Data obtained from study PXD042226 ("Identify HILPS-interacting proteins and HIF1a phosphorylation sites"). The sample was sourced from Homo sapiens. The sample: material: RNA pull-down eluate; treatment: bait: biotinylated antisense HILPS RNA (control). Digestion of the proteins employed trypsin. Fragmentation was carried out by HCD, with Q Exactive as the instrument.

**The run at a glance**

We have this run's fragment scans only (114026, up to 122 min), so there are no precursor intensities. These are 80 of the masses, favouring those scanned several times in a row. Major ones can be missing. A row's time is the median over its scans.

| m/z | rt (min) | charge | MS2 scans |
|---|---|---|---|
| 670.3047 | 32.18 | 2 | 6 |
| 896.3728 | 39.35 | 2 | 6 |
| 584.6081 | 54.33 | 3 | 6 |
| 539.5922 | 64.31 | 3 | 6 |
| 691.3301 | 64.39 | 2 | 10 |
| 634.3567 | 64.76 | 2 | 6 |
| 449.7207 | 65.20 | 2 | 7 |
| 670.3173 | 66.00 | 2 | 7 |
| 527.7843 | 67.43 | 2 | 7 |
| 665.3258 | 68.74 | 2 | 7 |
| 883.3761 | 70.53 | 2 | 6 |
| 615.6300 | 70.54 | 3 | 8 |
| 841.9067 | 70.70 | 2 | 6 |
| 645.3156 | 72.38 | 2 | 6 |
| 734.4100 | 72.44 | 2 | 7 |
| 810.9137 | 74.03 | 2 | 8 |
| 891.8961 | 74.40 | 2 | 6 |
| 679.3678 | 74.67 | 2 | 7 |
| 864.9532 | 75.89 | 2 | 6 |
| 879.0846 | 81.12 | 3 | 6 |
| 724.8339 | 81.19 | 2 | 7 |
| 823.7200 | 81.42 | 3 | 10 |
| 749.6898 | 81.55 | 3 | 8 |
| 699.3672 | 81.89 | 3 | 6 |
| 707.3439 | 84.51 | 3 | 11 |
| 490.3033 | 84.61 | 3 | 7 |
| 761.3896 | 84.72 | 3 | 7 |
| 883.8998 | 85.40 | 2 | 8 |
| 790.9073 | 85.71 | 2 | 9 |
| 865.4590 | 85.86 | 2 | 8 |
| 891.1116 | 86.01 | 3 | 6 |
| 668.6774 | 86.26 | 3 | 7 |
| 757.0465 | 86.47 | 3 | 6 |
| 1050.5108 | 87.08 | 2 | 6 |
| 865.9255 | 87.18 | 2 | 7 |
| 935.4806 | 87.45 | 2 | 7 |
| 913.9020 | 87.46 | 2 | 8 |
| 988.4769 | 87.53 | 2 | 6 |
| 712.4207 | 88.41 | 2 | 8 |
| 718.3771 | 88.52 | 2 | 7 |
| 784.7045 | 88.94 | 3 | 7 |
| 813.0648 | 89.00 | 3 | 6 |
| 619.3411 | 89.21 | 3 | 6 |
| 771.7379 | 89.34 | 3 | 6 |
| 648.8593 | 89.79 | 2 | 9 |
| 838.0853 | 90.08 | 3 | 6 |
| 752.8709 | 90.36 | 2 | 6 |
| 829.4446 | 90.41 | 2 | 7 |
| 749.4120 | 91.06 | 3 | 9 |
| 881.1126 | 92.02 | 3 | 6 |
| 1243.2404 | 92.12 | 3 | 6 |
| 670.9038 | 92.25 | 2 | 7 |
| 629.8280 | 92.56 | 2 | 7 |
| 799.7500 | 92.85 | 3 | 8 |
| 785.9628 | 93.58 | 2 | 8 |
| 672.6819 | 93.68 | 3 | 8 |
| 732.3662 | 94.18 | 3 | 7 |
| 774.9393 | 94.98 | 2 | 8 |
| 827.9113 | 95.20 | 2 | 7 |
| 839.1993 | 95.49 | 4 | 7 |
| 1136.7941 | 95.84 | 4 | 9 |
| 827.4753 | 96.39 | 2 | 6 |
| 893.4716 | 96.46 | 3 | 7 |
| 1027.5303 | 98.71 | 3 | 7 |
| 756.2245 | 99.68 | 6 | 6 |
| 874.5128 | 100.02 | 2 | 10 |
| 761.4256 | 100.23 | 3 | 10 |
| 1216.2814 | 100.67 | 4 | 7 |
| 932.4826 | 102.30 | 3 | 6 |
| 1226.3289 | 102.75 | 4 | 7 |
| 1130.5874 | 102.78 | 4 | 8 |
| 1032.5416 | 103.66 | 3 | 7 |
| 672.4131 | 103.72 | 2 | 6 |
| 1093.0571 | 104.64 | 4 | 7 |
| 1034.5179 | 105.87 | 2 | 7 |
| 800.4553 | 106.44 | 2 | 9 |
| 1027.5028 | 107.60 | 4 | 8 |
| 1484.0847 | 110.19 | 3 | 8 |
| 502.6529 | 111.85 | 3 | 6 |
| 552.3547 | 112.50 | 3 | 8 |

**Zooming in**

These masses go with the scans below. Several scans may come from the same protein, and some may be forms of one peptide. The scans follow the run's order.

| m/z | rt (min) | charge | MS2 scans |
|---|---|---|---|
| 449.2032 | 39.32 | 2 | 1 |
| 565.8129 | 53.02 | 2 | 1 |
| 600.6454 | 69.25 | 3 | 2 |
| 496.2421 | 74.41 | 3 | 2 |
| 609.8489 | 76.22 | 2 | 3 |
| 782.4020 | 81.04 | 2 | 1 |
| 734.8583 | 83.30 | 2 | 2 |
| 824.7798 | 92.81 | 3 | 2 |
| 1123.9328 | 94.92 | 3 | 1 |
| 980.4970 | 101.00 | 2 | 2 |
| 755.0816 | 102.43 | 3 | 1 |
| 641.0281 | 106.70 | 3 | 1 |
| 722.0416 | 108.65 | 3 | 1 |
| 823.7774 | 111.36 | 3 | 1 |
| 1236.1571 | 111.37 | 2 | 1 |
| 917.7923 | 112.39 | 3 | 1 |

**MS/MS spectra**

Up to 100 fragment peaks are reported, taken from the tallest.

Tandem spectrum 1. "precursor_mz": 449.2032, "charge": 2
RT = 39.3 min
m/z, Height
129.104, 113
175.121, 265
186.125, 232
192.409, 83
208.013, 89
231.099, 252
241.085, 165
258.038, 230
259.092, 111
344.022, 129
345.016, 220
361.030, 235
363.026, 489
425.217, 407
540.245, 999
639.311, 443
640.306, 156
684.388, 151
What each peak is: 175.121 (y1) | 231.099 (a2) | 241.085 (b2-H2O) | 259.092 (b2) | 425.217 (y3) | 540.245 (y4) | 639.311 (y5)
Best candidate: EEVDSYR, probability 98%

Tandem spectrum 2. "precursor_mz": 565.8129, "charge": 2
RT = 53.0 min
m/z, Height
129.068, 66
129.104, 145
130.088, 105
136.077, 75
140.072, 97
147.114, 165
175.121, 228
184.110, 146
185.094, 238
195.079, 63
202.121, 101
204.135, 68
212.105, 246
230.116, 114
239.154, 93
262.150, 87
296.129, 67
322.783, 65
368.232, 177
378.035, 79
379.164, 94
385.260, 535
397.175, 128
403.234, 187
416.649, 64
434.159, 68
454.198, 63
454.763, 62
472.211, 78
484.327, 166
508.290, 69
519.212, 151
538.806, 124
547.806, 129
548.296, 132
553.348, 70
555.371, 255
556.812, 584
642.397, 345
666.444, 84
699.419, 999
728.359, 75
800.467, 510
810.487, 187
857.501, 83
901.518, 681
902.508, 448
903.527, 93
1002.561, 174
What each peak is: 175.121 (y1) | 202.121 (a2) | 212.105 (b2-H2O) | 230.116 (b2) | 368.232 (y3-NH3) | 385.260 (y3) | 472.211 (b5-NH3) | 484.327 (y4) | 555.371 (y5) | 556.812 (precursor-H2O 2+) | 642.397 (y6) | 699.419 (y7) | 728.359 (b8-H2O) | 800.467 (y8) | 901.518 (y9) | 1002.561 (y10)
Best candidate: QTTTGSAVPIR, probability 99%

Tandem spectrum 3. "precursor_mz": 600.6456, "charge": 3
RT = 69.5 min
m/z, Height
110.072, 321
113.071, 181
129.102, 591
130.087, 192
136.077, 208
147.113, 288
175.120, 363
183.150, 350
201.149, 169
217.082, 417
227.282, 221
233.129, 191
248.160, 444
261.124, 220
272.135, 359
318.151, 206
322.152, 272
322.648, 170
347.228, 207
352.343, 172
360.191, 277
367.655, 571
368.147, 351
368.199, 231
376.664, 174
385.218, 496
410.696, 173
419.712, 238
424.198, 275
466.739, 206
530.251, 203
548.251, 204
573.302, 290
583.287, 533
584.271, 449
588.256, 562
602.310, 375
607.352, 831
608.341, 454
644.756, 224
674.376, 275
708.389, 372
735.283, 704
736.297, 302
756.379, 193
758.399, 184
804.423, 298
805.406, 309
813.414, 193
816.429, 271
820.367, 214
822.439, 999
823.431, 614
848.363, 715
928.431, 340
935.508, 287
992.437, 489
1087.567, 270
What each peak is: 110.072 (immonium H) | 129.102 (y1-H2O) | 130.087 (y1-NH3) | 136.077 (immonium Y) | 147.113 (y1) | 248.160 (y2) | 261.124 (internal-M[Oxidation]L) | 347.228 (y3) | 360.191 (internal-PYV) | 367.655 (b7-H2O 2+) | 368.147 (b7-NH3 2+) | 376.664 (b7 2+) | 424.198 (b8-H2O 2+) | 530.251 (b5-H2O) | 548.251 (b5) | 588.256 (b6-NH3) | 607.352 (y5) | 708.389 (y6) | 735.283 (b7-NH3) | 804.423 (y7-H2O) | 805.406 (y7-NH3) | 822.439 (y7) | 848.363 (b8-NH3) | 935.508 (y8)
Best candidate: QGPQHGM[Oxidation]LINTPYVTK, probability 99%

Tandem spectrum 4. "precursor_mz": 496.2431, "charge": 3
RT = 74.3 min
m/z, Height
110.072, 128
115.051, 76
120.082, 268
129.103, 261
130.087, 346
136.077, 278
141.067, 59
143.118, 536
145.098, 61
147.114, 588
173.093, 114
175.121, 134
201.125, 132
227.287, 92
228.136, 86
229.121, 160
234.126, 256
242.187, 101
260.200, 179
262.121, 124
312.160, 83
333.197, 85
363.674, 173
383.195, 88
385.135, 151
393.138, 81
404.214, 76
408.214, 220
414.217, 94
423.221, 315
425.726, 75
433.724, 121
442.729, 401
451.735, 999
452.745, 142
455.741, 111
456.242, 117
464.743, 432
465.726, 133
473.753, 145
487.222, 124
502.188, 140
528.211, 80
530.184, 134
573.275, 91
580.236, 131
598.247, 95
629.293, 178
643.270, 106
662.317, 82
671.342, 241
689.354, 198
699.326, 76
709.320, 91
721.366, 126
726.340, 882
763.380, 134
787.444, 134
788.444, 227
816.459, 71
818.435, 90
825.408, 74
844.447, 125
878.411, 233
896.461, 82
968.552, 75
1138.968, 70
What each peak is: 110.072 (immonium H) | 120.082 (immonium F) | 129.103 (y1-H2O) | 130.087 (y1-NH3) | 147.114 (y1) | 234.126 (a2) | 262.121 (b2) | 363.674 (y6 2+) | 573.275 (b5-H2O) | 580.236 (internal-PC[Carbamidomethyl]ANH) | 629.293 (y5) | 662.317 (b6) | 709.320 (y6-NH3) | 726.340 (y6) | 825.408 (y7)
Best candidate: NFDLTAVPC[Carbamidomethyl]ANHK, probability 90%

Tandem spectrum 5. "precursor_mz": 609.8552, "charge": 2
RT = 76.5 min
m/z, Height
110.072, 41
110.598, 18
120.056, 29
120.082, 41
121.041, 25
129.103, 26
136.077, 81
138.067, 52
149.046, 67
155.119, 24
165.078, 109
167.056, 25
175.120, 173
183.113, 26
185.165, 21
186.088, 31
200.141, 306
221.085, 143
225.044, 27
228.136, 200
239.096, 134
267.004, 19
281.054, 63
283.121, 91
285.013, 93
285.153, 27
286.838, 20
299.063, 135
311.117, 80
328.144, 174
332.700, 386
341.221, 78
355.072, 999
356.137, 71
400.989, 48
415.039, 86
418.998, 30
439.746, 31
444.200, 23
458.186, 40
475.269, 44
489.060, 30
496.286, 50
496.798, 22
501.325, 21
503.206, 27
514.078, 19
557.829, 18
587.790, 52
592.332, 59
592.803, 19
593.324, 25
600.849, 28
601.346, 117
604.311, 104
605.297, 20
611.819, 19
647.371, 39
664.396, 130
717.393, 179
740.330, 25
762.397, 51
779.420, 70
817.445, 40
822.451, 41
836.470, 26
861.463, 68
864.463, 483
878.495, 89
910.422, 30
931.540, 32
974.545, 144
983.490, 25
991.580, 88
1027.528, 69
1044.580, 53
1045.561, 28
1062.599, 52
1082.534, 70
What each peak is: 136.077 (immonium Y) | 175.120 (y1) | 200.141 (a2) | 228.136 (b2) | 332.700 (y5 2+) | 341.221 (b3) | 439.746 (y7 2+) | 496.286 (y8 2+) | 501.325 (y4) | 600.849 (precursor-H2O 2+) | 601.346 (precursor-NH3 2+) | 647.371 (y5-NH3) | 664.396 (y5) | 762.397 (y6-NH3) | 779.420 (y6) | 861.463 (y7-NH3) | 878.495 (y7) | 974.545 (y8-NH3) | 991.580 (y8) | 1044.580 (b9)
Best candidate: NILVDYGLRR, probability 99%

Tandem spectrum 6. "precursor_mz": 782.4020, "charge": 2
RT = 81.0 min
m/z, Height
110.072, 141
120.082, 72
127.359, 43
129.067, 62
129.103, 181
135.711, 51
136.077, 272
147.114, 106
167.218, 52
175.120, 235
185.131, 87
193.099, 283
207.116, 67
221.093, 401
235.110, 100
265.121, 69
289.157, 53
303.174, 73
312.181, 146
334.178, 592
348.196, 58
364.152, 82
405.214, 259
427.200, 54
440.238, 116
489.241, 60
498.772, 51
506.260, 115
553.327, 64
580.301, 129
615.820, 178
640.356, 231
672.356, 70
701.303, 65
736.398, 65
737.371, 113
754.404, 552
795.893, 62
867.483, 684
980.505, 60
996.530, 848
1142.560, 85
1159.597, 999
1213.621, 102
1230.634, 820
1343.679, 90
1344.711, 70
What each peak is: 110.072 (immonium H) | 136.077 (immonium Y) | 175.120 (y1) | 185.131 (internal-IA) | 193.099 (a2) | 207.116 (internal-AY-CO) | 221.093 (b2) | 235.110 (internal-AY) | 312.181 (y2) | 334.178 (b3) | 348.196 (internal-YIA) | 364.152 (internal-AYE) | 405.214 (b4) | 440.238 (y3) | 498.772 (y8 2+) | 553.327 (y4) | 580.301 (y9 2+) | 615.820 (y10 2+) | 640.356 (y5) | 672.356 (y11 2+) | 736.398 (y6-H2O) | 737.371 (y6-NH3) | 754.404 (y6) | 867.483 (y7) | 996.530 (y8) | 1142.560 (y9-NH3) | 1159.597 (y9) | 1213.621 (y10-NH3) | 1230.634 (y10)
Best candidate: GYIAYELNSLQHR, probability 99%

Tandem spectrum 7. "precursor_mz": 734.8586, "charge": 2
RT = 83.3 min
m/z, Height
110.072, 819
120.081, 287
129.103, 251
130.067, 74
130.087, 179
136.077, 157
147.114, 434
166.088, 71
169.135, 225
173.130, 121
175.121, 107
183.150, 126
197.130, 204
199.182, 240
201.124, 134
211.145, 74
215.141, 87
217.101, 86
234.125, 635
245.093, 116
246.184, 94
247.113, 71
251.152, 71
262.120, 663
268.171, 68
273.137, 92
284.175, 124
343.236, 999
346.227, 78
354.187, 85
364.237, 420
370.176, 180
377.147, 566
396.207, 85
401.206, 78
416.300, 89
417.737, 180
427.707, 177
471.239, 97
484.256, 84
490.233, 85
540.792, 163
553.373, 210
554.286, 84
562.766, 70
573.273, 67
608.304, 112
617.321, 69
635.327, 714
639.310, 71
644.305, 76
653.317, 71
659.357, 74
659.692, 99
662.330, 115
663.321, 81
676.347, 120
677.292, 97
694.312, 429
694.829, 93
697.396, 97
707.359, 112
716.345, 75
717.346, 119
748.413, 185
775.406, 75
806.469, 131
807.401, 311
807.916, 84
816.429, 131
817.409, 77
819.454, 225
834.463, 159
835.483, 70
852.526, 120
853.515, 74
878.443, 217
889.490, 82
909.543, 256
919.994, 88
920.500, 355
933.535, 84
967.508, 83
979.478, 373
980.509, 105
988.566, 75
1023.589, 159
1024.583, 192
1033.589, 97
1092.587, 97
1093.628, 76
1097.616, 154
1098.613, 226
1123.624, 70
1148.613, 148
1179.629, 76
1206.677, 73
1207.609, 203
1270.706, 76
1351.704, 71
What each peak is: no ion series assigned
Best candidate: unassigned

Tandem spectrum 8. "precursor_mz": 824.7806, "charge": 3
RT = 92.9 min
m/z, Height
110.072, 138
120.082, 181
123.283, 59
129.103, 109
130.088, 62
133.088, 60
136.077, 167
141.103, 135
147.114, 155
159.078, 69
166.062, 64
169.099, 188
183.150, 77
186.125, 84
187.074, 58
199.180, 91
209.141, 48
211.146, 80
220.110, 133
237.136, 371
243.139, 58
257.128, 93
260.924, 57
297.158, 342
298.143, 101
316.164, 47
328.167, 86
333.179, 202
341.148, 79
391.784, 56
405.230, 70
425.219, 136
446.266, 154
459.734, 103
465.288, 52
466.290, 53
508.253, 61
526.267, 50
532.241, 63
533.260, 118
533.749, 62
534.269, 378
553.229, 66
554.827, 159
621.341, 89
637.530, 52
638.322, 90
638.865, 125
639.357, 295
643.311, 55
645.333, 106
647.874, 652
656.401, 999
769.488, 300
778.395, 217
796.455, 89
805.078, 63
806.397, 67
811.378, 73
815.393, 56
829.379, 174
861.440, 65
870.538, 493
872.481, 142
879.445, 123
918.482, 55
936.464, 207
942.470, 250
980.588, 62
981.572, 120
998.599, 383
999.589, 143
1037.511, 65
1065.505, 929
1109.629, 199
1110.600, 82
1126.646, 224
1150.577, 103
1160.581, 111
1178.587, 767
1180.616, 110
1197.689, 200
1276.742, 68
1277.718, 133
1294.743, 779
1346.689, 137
What each peak is: 110.072 (immonium H) | 120.082 (immonium F) | 129.103 (y1-H2O) | 130.088 (y1-NH3) | 141.103 (internal-PA-CO) | 147.114 (y1) | 159.078 (internal-TG) | 169.099 (internal-PA) | 183.150 (internal-LP-CO) | 187.074 (internal-GE) | 209.141 (a2) | 211.146 (internal-LP) | 237.136 (b2) | 257.128 (internal-QQ) | 297.158 (internal-PAQ) | 298.143 (internal-PAE) | 316.164 (b6 2+) | 333.179 (y3) | 405.230 (b4) | 425.219 (internal-PAQQ) | 446.266 (y4) | 459.734 (b9-H2O 2+) | 526.267 (internal-PAQQT) | 532.241 (internal-PFTGE) | 533.260 (b10 2+) | 534.269 (b5) | 554.827 (y10-H2O 2+) | 638.322 (b12 2+) | 638.865 (y12-H2O 2+) | 639.357 (y12-NH3 2+) | 643.311 (internal-PAEPFT) | 647.874 (y12 2+) | 656.401 (y6) | 769.488 (y7) | 778.395 (b7) | 861.440 (b8-H2O) | 870.538 (y8) | 879.445 (b8) | 936.464 (b9) | 980.588 (y9-H2O) | 981.572 (y9-NH3) | 998.599 (y9) | 1037.511 (a10) | 1065.505 (b10) | 1109.629 (y10-NH3) | 1126.646 (y10) | 1160.581 (b11-H2O) | 1178.587 (b11) | 1197.689 (y11) | 1276.742 (y12-H2O) | 1277.718 (y12-NH3) | 1294.743 (y12) | 1346.689 (b13)
Best candidate: VHPAEPFTGELPAQQTLPILGEK, probability 99%

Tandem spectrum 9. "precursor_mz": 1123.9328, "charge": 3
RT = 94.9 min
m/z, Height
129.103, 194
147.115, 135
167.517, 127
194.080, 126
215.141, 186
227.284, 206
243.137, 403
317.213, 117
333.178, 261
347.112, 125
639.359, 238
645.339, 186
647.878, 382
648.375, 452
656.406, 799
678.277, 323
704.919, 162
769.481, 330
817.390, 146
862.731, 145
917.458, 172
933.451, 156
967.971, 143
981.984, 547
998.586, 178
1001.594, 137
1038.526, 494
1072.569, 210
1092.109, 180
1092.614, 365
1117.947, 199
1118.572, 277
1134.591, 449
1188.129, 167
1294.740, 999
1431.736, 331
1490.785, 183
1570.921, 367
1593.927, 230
Against scan 8, the neutral mass is about 897.46 Da heavier. Recurring here: that scan's y1, y3, y6, y7, y9, y12 and y12 2+. Moved by the same mass, divided by the ion's charge: that scan's b2 to 1134.591 (b10 here), b5 to 1431.736 (b13 here), b10 2+ to 981.984 (b18 2+ here).
What each peak is: 129.103 (y1-H2O) | 147.115 (y1) | 215.141 (a2) | 243.137 (b2) | 333.178 (y3) | 639.359 (y6-NH3) | 647.878 (y12 2+) | 648.375 (y12 2+ M+1) | 656.406 (y6) | 769.481 (y7) | 917.458 (b17 2+) | 981.984 (b18 2+) | 998.586 (y9) | 1038.526 (b19 2+) | 1117.947 (precursor-H2O 3+) | 1134.591 (b10) | 1294.740 (y12) | 1431.736 (b13) | 1593.927 (y15)
Best candidate: LELDDPSKVHPAEPFTGELPAQQTLPILGEK, probability 90%

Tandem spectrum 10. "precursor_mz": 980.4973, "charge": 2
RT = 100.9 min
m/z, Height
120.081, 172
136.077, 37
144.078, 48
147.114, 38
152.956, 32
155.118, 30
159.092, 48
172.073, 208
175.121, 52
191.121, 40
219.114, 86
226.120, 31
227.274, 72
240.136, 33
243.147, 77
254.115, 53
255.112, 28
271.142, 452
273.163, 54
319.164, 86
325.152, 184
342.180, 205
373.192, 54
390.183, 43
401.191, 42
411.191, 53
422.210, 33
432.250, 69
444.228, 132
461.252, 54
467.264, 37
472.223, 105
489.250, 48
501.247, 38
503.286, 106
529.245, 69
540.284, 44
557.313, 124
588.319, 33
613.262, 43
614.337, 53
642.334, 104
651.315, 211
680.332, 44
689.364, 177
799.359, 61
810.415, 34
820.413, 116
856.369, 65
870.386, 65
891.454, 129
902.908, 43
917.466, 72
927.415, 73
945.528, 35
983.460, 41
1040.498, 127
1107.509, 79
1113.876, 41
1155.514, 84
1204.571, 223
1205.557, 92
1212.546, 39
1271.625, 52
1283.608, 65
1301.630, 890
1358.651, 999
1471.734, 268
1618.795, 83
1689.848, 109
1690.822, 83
What each peak is: 120.081 (immonium F) | 144.078 (a2) | 147.114 (y1) | 159.092 (immonium W) | 172.073 (b2) | 191.121 (internal-AF-CO) | 219.114 (internal-AF) | 243.147 (a3) | 254.115 (b3-NH3) | 271.142 (b3) | 319.164 (y3) | 325.152 (b4-NH3) | 342.180 (b4) | 411.191 (internal-PPSE) | 432.250 (y4) | 461.252 (a5) | 472.223 (b5-NH3) | 489.250 (b5) | 503.286 (y5) | 642.334 (b7-NH3) | 651.315 (y12 2+) | 689.364 (y6) | 820.413 (y7) | 891.454 (y8) | 1107.509 (y10) | 1204.571 (y11) | 1271.625 (b13) | 1283.608 (y12-H2O) | 1301.630 (y12) | 1358.651 (y13) | 1471.734 (y14) | 1618.795 (y15) | 1689.848 (y16)
Best candidate: NGVAFLGPPSEAMWALGDK, probability 90%

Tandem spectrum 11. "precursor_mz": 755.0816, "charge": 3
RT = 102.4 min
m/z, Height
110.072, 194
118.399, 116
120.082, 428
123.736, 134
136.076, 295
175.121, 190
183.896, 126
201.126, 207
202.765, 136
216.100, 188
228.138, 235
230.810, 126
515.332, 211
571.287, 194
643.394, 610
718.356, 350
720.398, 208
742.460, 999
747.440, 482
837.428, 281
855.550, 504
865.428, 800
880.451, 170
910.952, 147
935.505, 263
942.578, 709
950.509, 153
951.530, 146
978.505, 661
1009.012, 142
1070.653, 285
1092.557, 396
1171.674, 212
What each peak is: 120.082 (immonium F) | 175.121 (y1) | 201.126 (internal-SI) | 216.100 (internal-NT) | 228.138 (internal-IN) | 515.332 (y4) | 571.287 (b5) | 643.394 (y5) | 718.356 (b6) | 742.460 (y6) | 837.428 (a7) | 855.550 (y7) | 865.428 (b7) | 942.578 (y8) | 978.505 (b8) | 1070.653 (y9) | 1092.557 (b9) | 1171.674 (y10)
Best candidate: ADREVFFINTQSIVQLVQR, probability 99%

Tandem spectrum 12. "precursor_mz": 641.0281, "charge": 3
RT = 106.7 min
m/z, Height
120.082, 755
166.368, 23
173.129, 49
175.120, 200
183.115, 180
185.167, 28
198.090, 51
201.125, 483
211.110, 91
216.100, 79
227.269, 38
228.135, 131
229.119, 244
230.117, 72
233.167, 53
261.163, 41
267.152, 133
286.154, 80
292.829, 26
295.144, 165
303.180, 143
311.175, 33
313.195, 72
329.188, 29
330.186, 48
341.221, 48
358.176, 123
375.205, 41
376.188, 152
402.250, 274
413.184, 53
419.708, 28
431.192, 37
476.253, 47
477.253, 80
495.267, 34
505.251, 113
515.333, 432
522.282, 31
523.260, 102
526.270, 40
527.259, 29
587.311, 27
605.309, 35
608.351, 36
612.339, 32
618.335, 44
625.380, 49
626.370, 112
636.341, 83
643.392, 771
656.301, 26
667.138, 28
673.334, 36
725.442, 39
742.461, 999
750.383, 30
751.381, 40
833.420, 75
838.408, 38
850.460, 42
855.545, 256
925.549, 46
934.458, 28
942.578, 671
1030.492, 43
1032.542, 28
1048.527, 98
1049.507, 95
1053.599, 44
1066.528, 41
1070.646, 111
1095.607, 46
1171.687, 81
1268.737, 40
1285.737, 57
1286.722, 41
Relative to scan 11, the neutral mass is about 342.16 Da lighter. Recurring here: that scan's y1, y4, y5, y6, y7, y8, y9 and y10. Moved by the same mass: that scan's b6 to 376.188 (b3 here), b7 to 523.260 (b4 here), b8 to 636.341 (b5 here), b9 to 750.383 (b6 here).
What each peak is: 120.082 (immonium F) | 175.120 (y1) | 198.090 (internal-NT-H2O) | 201.125 (a2) | 211.110 (b2-H2O) | 216.100 (internal-NT) | 228.135 (internal-IN) | 229.119 (b2) | 230.117 (internal-TQ) | 233.167 (internal-FI-CO) | 261.163 (internal-FI) | 267.152 (internal-FF-CO) | 286.154 (y2-NH3) | 295.144 (internal-FF) | 303.180 (y2) | 341.221 (internal-IVQ) | 358.176 (b3-H2O) | 375.205 (internal-FIN) | 376.188 (b3) | 402.250 (y3) | 431.192 (internal-NTQS) | 476.253 (internal-FINT) | 505.251 (b4-H2O) | 515.333 (y4) | 523.260 (b4) | 608.351 (a5) | 618.335 (b5-H2O) | 626.370 (y5-NH3) | 636.341 (b5) | 643.392 (y5) | 725.442 (y6-NH3) | 742.461 (y6) | 750.383 (b6) | 833.420 (b7-H2O) | 855.545 (y7) | 925.549 (y8-NH3) | 942.578 (y8) | 1049.507 (b9-NH3) | 1066.528 (b9) | 1070.646 (y9) | 1171.687 (y10) | 1285.737 (y11)
Best candidate: EVFFINTQSIVQLVQR, probability 99%

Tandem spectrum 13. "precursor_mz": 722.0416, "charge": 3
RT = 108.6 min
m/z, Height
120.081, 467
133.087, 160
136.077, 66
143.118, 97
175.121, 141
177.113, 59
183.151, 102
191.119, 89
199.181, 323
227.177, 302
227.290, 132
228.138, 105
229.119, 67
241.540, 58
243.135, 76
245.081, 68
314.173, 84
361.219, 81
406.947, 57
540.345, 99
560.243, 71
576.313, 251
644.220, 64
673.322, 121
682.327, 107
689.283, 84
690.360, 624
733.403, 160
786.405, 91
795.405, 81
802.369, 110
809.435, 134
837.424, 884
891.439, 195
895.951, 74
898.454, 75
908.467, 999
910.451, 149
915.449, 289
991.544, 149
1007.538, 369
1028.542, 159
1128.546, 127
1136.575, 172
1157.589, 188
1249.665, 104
What each peak is: 120.081 (immonium F) | 175.121 (y1) | 199.181 (a2) | 227.177 (b2) | 229.119 (internal-EV) | 243.135 (internal-LE) | 245.081 (internal-DE) | 314.173 (internal-LEA) | 361.219 (y3) | 540.345 (b5) | 576.313 (y5) | 673.322 (y6-NH3) | 690.360 (y6) | 786.405 (b7) | 837.424 (y7) | 891.439 (y8-NH3) | 908.467 (y8) | 915.449 (b8) | 1007.538 (y9) | 1028.542 (b9) | 1136.575 (y10) | 1157.589 (b10) | 1249.665 (y11)
Best candidate: LLLEAMDELEVAFNNTSVR, probability 99%

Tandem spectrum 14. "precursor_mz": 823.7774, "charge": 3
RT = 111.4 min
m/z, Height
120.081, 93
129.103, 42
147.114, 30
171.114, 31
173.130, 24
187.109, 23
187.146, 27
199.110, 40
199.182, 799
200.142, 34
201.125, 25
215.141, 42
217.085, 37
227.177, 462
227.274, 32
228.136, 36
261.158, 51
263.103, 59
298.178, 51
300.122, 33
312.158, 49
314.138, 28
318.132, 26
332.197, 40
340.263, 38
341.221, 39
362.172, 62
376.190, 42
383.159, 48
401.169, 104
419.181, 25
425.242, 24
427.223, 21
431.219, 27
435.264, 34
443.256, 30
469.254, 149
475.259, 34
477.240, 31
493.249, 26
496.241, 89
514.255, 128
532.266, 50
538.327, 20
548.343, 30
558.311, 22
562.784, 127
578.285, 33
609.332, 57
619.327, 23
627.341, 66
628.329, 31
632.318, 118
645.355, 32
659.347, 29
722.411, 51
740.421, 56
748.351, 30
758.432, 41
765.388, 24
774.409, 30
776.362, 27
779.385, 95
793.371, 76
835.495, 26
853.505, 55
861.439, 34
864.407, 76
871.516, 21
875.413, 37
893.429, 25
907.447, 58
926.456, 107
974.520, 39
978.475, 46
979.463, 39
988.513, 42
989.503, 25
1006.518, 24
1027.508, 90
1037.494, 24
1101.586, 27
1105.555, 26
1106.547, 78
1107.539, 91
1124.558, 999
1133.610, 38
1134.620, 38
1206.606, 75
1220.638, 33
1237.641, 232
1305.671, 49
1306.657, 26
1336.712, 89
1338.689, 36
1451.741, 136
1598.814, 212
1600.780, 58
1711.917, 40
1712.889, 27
What each peak is: 120.081 (immonium F) | 129.103 (y1-H2O) | 147.114 (y1) | 171.114 (internal-PT-CO) | 173.130 (internal-LS-CO) | 187.146 (internal-TI-CO) | 199.110 (internal-PT) | 199.182 (a2) | 201.125 (internal-LS) | 215.141 (internal-TI) | 217.085 (internal-SE) | 227.177 (b2) | 261.158 (y2) | 263.103 (internal-FD) | 300.122 (internal-SET-H2O) | 318.132 (internal-SET) | 332.197 (y3) | 340.263 (b3) | 362.172 (internal-FDV) | 376.190 (internal-IFD) | 419.181 (internal-SETT) | 425.242 (internal-DVLP) | 431.219 (internal-LSET) | 443.256 (internal-ILSE) | 469.254 (y4) | 475.259 (internal-IFDV) | 477.240 (internal-TIFD) | 493.249 (internal-PTFF) | 514.255 (y8 2+) | 538.327 (b5-H2O) | 562.784 (y9 2+) | 619.327 (y10 2+) | 632.318 (y5) | 740.421 (b7-H2O) | 758.432 (b7) | 779.385 (y6) | 793.371 (internal-PTFFYH) | 853.505 (b8-H2O) | 871.516 (b8) | 926.456 (y7) | 1027.508 (y8) | 1106.547 (y9-H2O) | 1107.539 (y9-NH3) | 1124.558 (y9) | 1133.610 (b10) | 1134.620 (b10 M+1) | 1237.641 (y10) | 1336.712 (y11) | 1451.741 (y12) | 1598.814 (y13) | 1711.917 (y14)
Best candidate: LILSETTIFDVLPTFFYHANK, probability 99%
Another precursor seems to contribute: NLLVTMLIDQLC[Carbamidomethyl]GR, 2+, precursor 823.44. Ions: 228.136 (b2) | 341.221 (b3) | 974.520 (y8) | 1105.555 (y9) | 1206.606 (y10) | 1305.671 (y11)

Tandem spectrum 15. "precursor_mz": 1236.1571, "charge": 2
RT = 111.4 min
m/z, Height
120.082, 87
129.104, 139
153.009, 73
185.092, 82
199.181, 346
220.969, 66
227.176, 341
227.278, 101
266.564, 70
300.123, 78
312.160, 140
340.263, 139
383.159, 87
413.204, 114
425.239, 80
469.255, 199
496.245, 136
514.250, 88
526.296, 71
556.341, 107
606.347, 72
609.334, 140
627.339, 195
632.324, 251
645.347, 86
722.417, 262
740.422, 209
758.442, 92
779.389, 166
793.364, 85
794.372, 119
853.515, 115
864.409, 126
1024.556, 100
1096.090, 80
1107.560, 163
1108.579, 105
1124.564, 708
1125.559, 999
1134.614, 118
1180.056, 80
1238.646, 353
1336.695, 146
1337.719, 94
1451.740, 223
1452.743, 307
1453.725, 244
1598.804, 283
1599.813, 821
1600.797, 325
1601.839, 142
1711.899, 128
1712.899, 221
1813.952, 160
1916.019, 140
What each peak is: 120.082 (immonium F) | 129.104 (y1-H2O) | 199.181 (a2) | 227.176 (b2) | 340.263 (b3) | 469.255 (y4) | 556.341 (b5) | 632.324 (y5) | 740.422 (b7-H2O) | 758.442 (b7) | 779.389 (y6) | 853.515 (b8-H2O) | 1096.090 (b19-H2O 2+) | 1124.564 (y9) | 1125.559 (y9 M+1) | 1336.695 (y11) | 1451.740 (y12) | 1452.743 (y12 M+1) | 1598.804 (y13) | 1599.813 (y13 M+1) | 1711.899 (y14) | 1712.899 (y14 M+1)
Best candidate: LILSETTIFDVLPTFFYHANK with an M+2 precursor, probability 90%

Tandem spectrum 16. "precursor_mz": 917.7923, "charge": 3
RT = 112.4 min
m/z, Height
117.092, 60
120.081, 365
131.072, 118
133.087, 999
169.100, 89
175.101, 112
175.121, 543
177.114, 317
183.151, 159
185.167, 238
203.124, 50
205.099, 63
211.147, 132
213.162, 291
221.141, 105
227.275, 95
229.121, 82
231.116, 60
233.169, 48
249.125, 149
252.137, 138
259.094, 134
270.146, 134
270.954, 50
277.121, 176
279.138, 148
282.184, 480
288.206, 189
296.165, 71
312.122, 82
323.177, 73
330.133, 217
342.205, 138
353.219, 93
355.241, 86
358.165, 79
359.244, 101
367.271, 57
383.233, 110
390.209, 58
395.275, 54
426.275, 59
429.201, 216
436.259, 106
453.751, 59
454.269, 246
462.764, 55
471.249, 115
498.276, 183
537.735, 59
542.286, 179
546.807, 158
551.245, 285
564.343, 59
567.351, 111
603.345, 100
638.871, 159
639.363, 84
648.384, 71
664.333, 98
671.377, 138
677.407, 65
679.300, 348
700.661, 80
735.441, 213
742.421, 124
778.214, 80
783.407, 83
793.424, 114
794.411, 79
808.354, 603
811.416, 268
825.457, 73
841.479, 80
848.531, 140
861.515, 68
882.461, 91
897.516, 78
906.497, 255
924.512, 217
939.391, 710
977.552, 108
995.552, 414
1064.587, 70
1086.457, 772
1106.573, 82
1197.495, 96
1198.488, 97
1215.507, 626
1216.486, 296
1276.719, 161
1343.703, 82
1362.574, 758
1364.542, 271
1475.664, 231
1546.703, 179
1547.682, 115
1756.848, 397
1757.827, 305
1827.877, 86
What each peak is: 120.081 (immonium F) | 169.100 (internal-AP) | 175.121 (y1) | 183.151 (internal-PL-CO) | 185.167 (a2) | 211.147 (internal-PL) | 213.162 (b2) | 229.121 (internal-VE) | 249.125 (internal-FE-CO) | 252.137 (internal-PAT-H2O) | 259.094 (internal-EE) | 270.146 (internal-PAT) | 277.121 (internal-FE) | 282.184 (internal-IAP) | 288.206 (y2) | 312.122 (internal-EEA-H2O) | 330.133 (internal-EEA) | 342.205 (b3) | 353.219 (internal-APLA) | 358.165 (internal-VEE) | 359.244 (y3) | 383.233 (internal-PATI) | 429.201 (internal-VEEA) | 454.269 (internal-PATIA) | 471.249 (b4) | 542.286 (b5) | 671.377 (internal-PLAIFE) | 793.424 (b8-H2O) | 811.416 (b8) | 906.497 (b9-H2O) | 924.512 (b9) | 939.391 (y7) | 995.552 (b10) | 1086.457 (y8) | 1197.495 (y9-H2O) | 1198.488 (y9-NH3) | 1215.507 (y9) | 1276.719 (b13) | 1362.574 (y10) | 1475.664 (y11) | 1546.703 (y12) | 1756.848 (y14) | 1827.877 (y15)
Best candidate: IVEEAPATIAPLAIFEFM[Dioxidation]EQC[Carbamidomethyl]AIR, probability 30%

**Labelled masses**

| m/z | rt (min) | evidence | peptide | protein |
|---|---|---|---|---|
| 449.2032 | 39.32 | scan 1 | EEVDSYR | ACACB |
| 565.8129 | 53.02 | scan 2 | QTTTGSAVPIR | ACACB |
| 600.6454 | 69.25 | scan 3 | QGPQHGM[Oxidation]LINTPYVTK | ACACB |
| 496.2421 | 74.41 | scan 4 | NFDLTAVPC[Carbamidomethyl]ANHK | ACACB |
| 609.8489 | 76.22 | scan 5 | NILVDYGLRR | ACACB |
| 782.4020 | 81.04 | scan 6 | GYIAYELNSLQHR | ACACB |
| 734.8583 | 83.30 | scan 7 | unknown | - |
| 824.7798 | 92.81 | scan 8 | VHPAEPFTGELPAQQTLPILGEK | ACACB |
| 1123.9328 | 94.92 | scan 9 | LELDDPSKVHPAEPFTGELPAQQTLPILGEK | ACACB |
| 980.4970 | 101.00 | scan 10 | NGVAFLGPPSEAMWALGDK | ACACB |
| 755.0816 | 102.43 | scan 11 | ADREVFFINTQSIVQLVQR | ACACB |
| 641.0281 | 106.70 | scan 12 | EVFFINTQSIVQLVQR | ACACB |
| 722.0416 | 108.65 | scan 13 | LLLEAMDELEVAFNNTSVR | ACACB |
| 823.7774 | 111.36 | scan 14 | LILSETTIFDVLPTFFYHANK | ACACB |
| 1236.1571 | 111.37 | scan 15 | LILSETTIFDVLPTFFYHANK with an M+2 precursor | ACACB |
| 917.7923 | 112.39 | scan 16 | IVEEAPATIAPLAIFEFM[Dioxidation]EQC[Carbamidomethyl]AIR (only a guess) | ACACB, if the peptide is right |

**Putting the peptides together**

- Scans 1, 2, 3, 4, 5, 6, 8, 9, 10, 11, 12, 13, 14 and 15: 13 peptides of Acetyl-CoA carboxylase 2 (ACACB, O00763). These scans cover residues 367-385, 872-878, 961-991, 1099-1117, 1266-1286, 1300-1312, 1451-1460, 1507-1519, 1568-1586, 1638-1648 and 1684-1699 of its 2458 residues. Scan 16 may belong here too.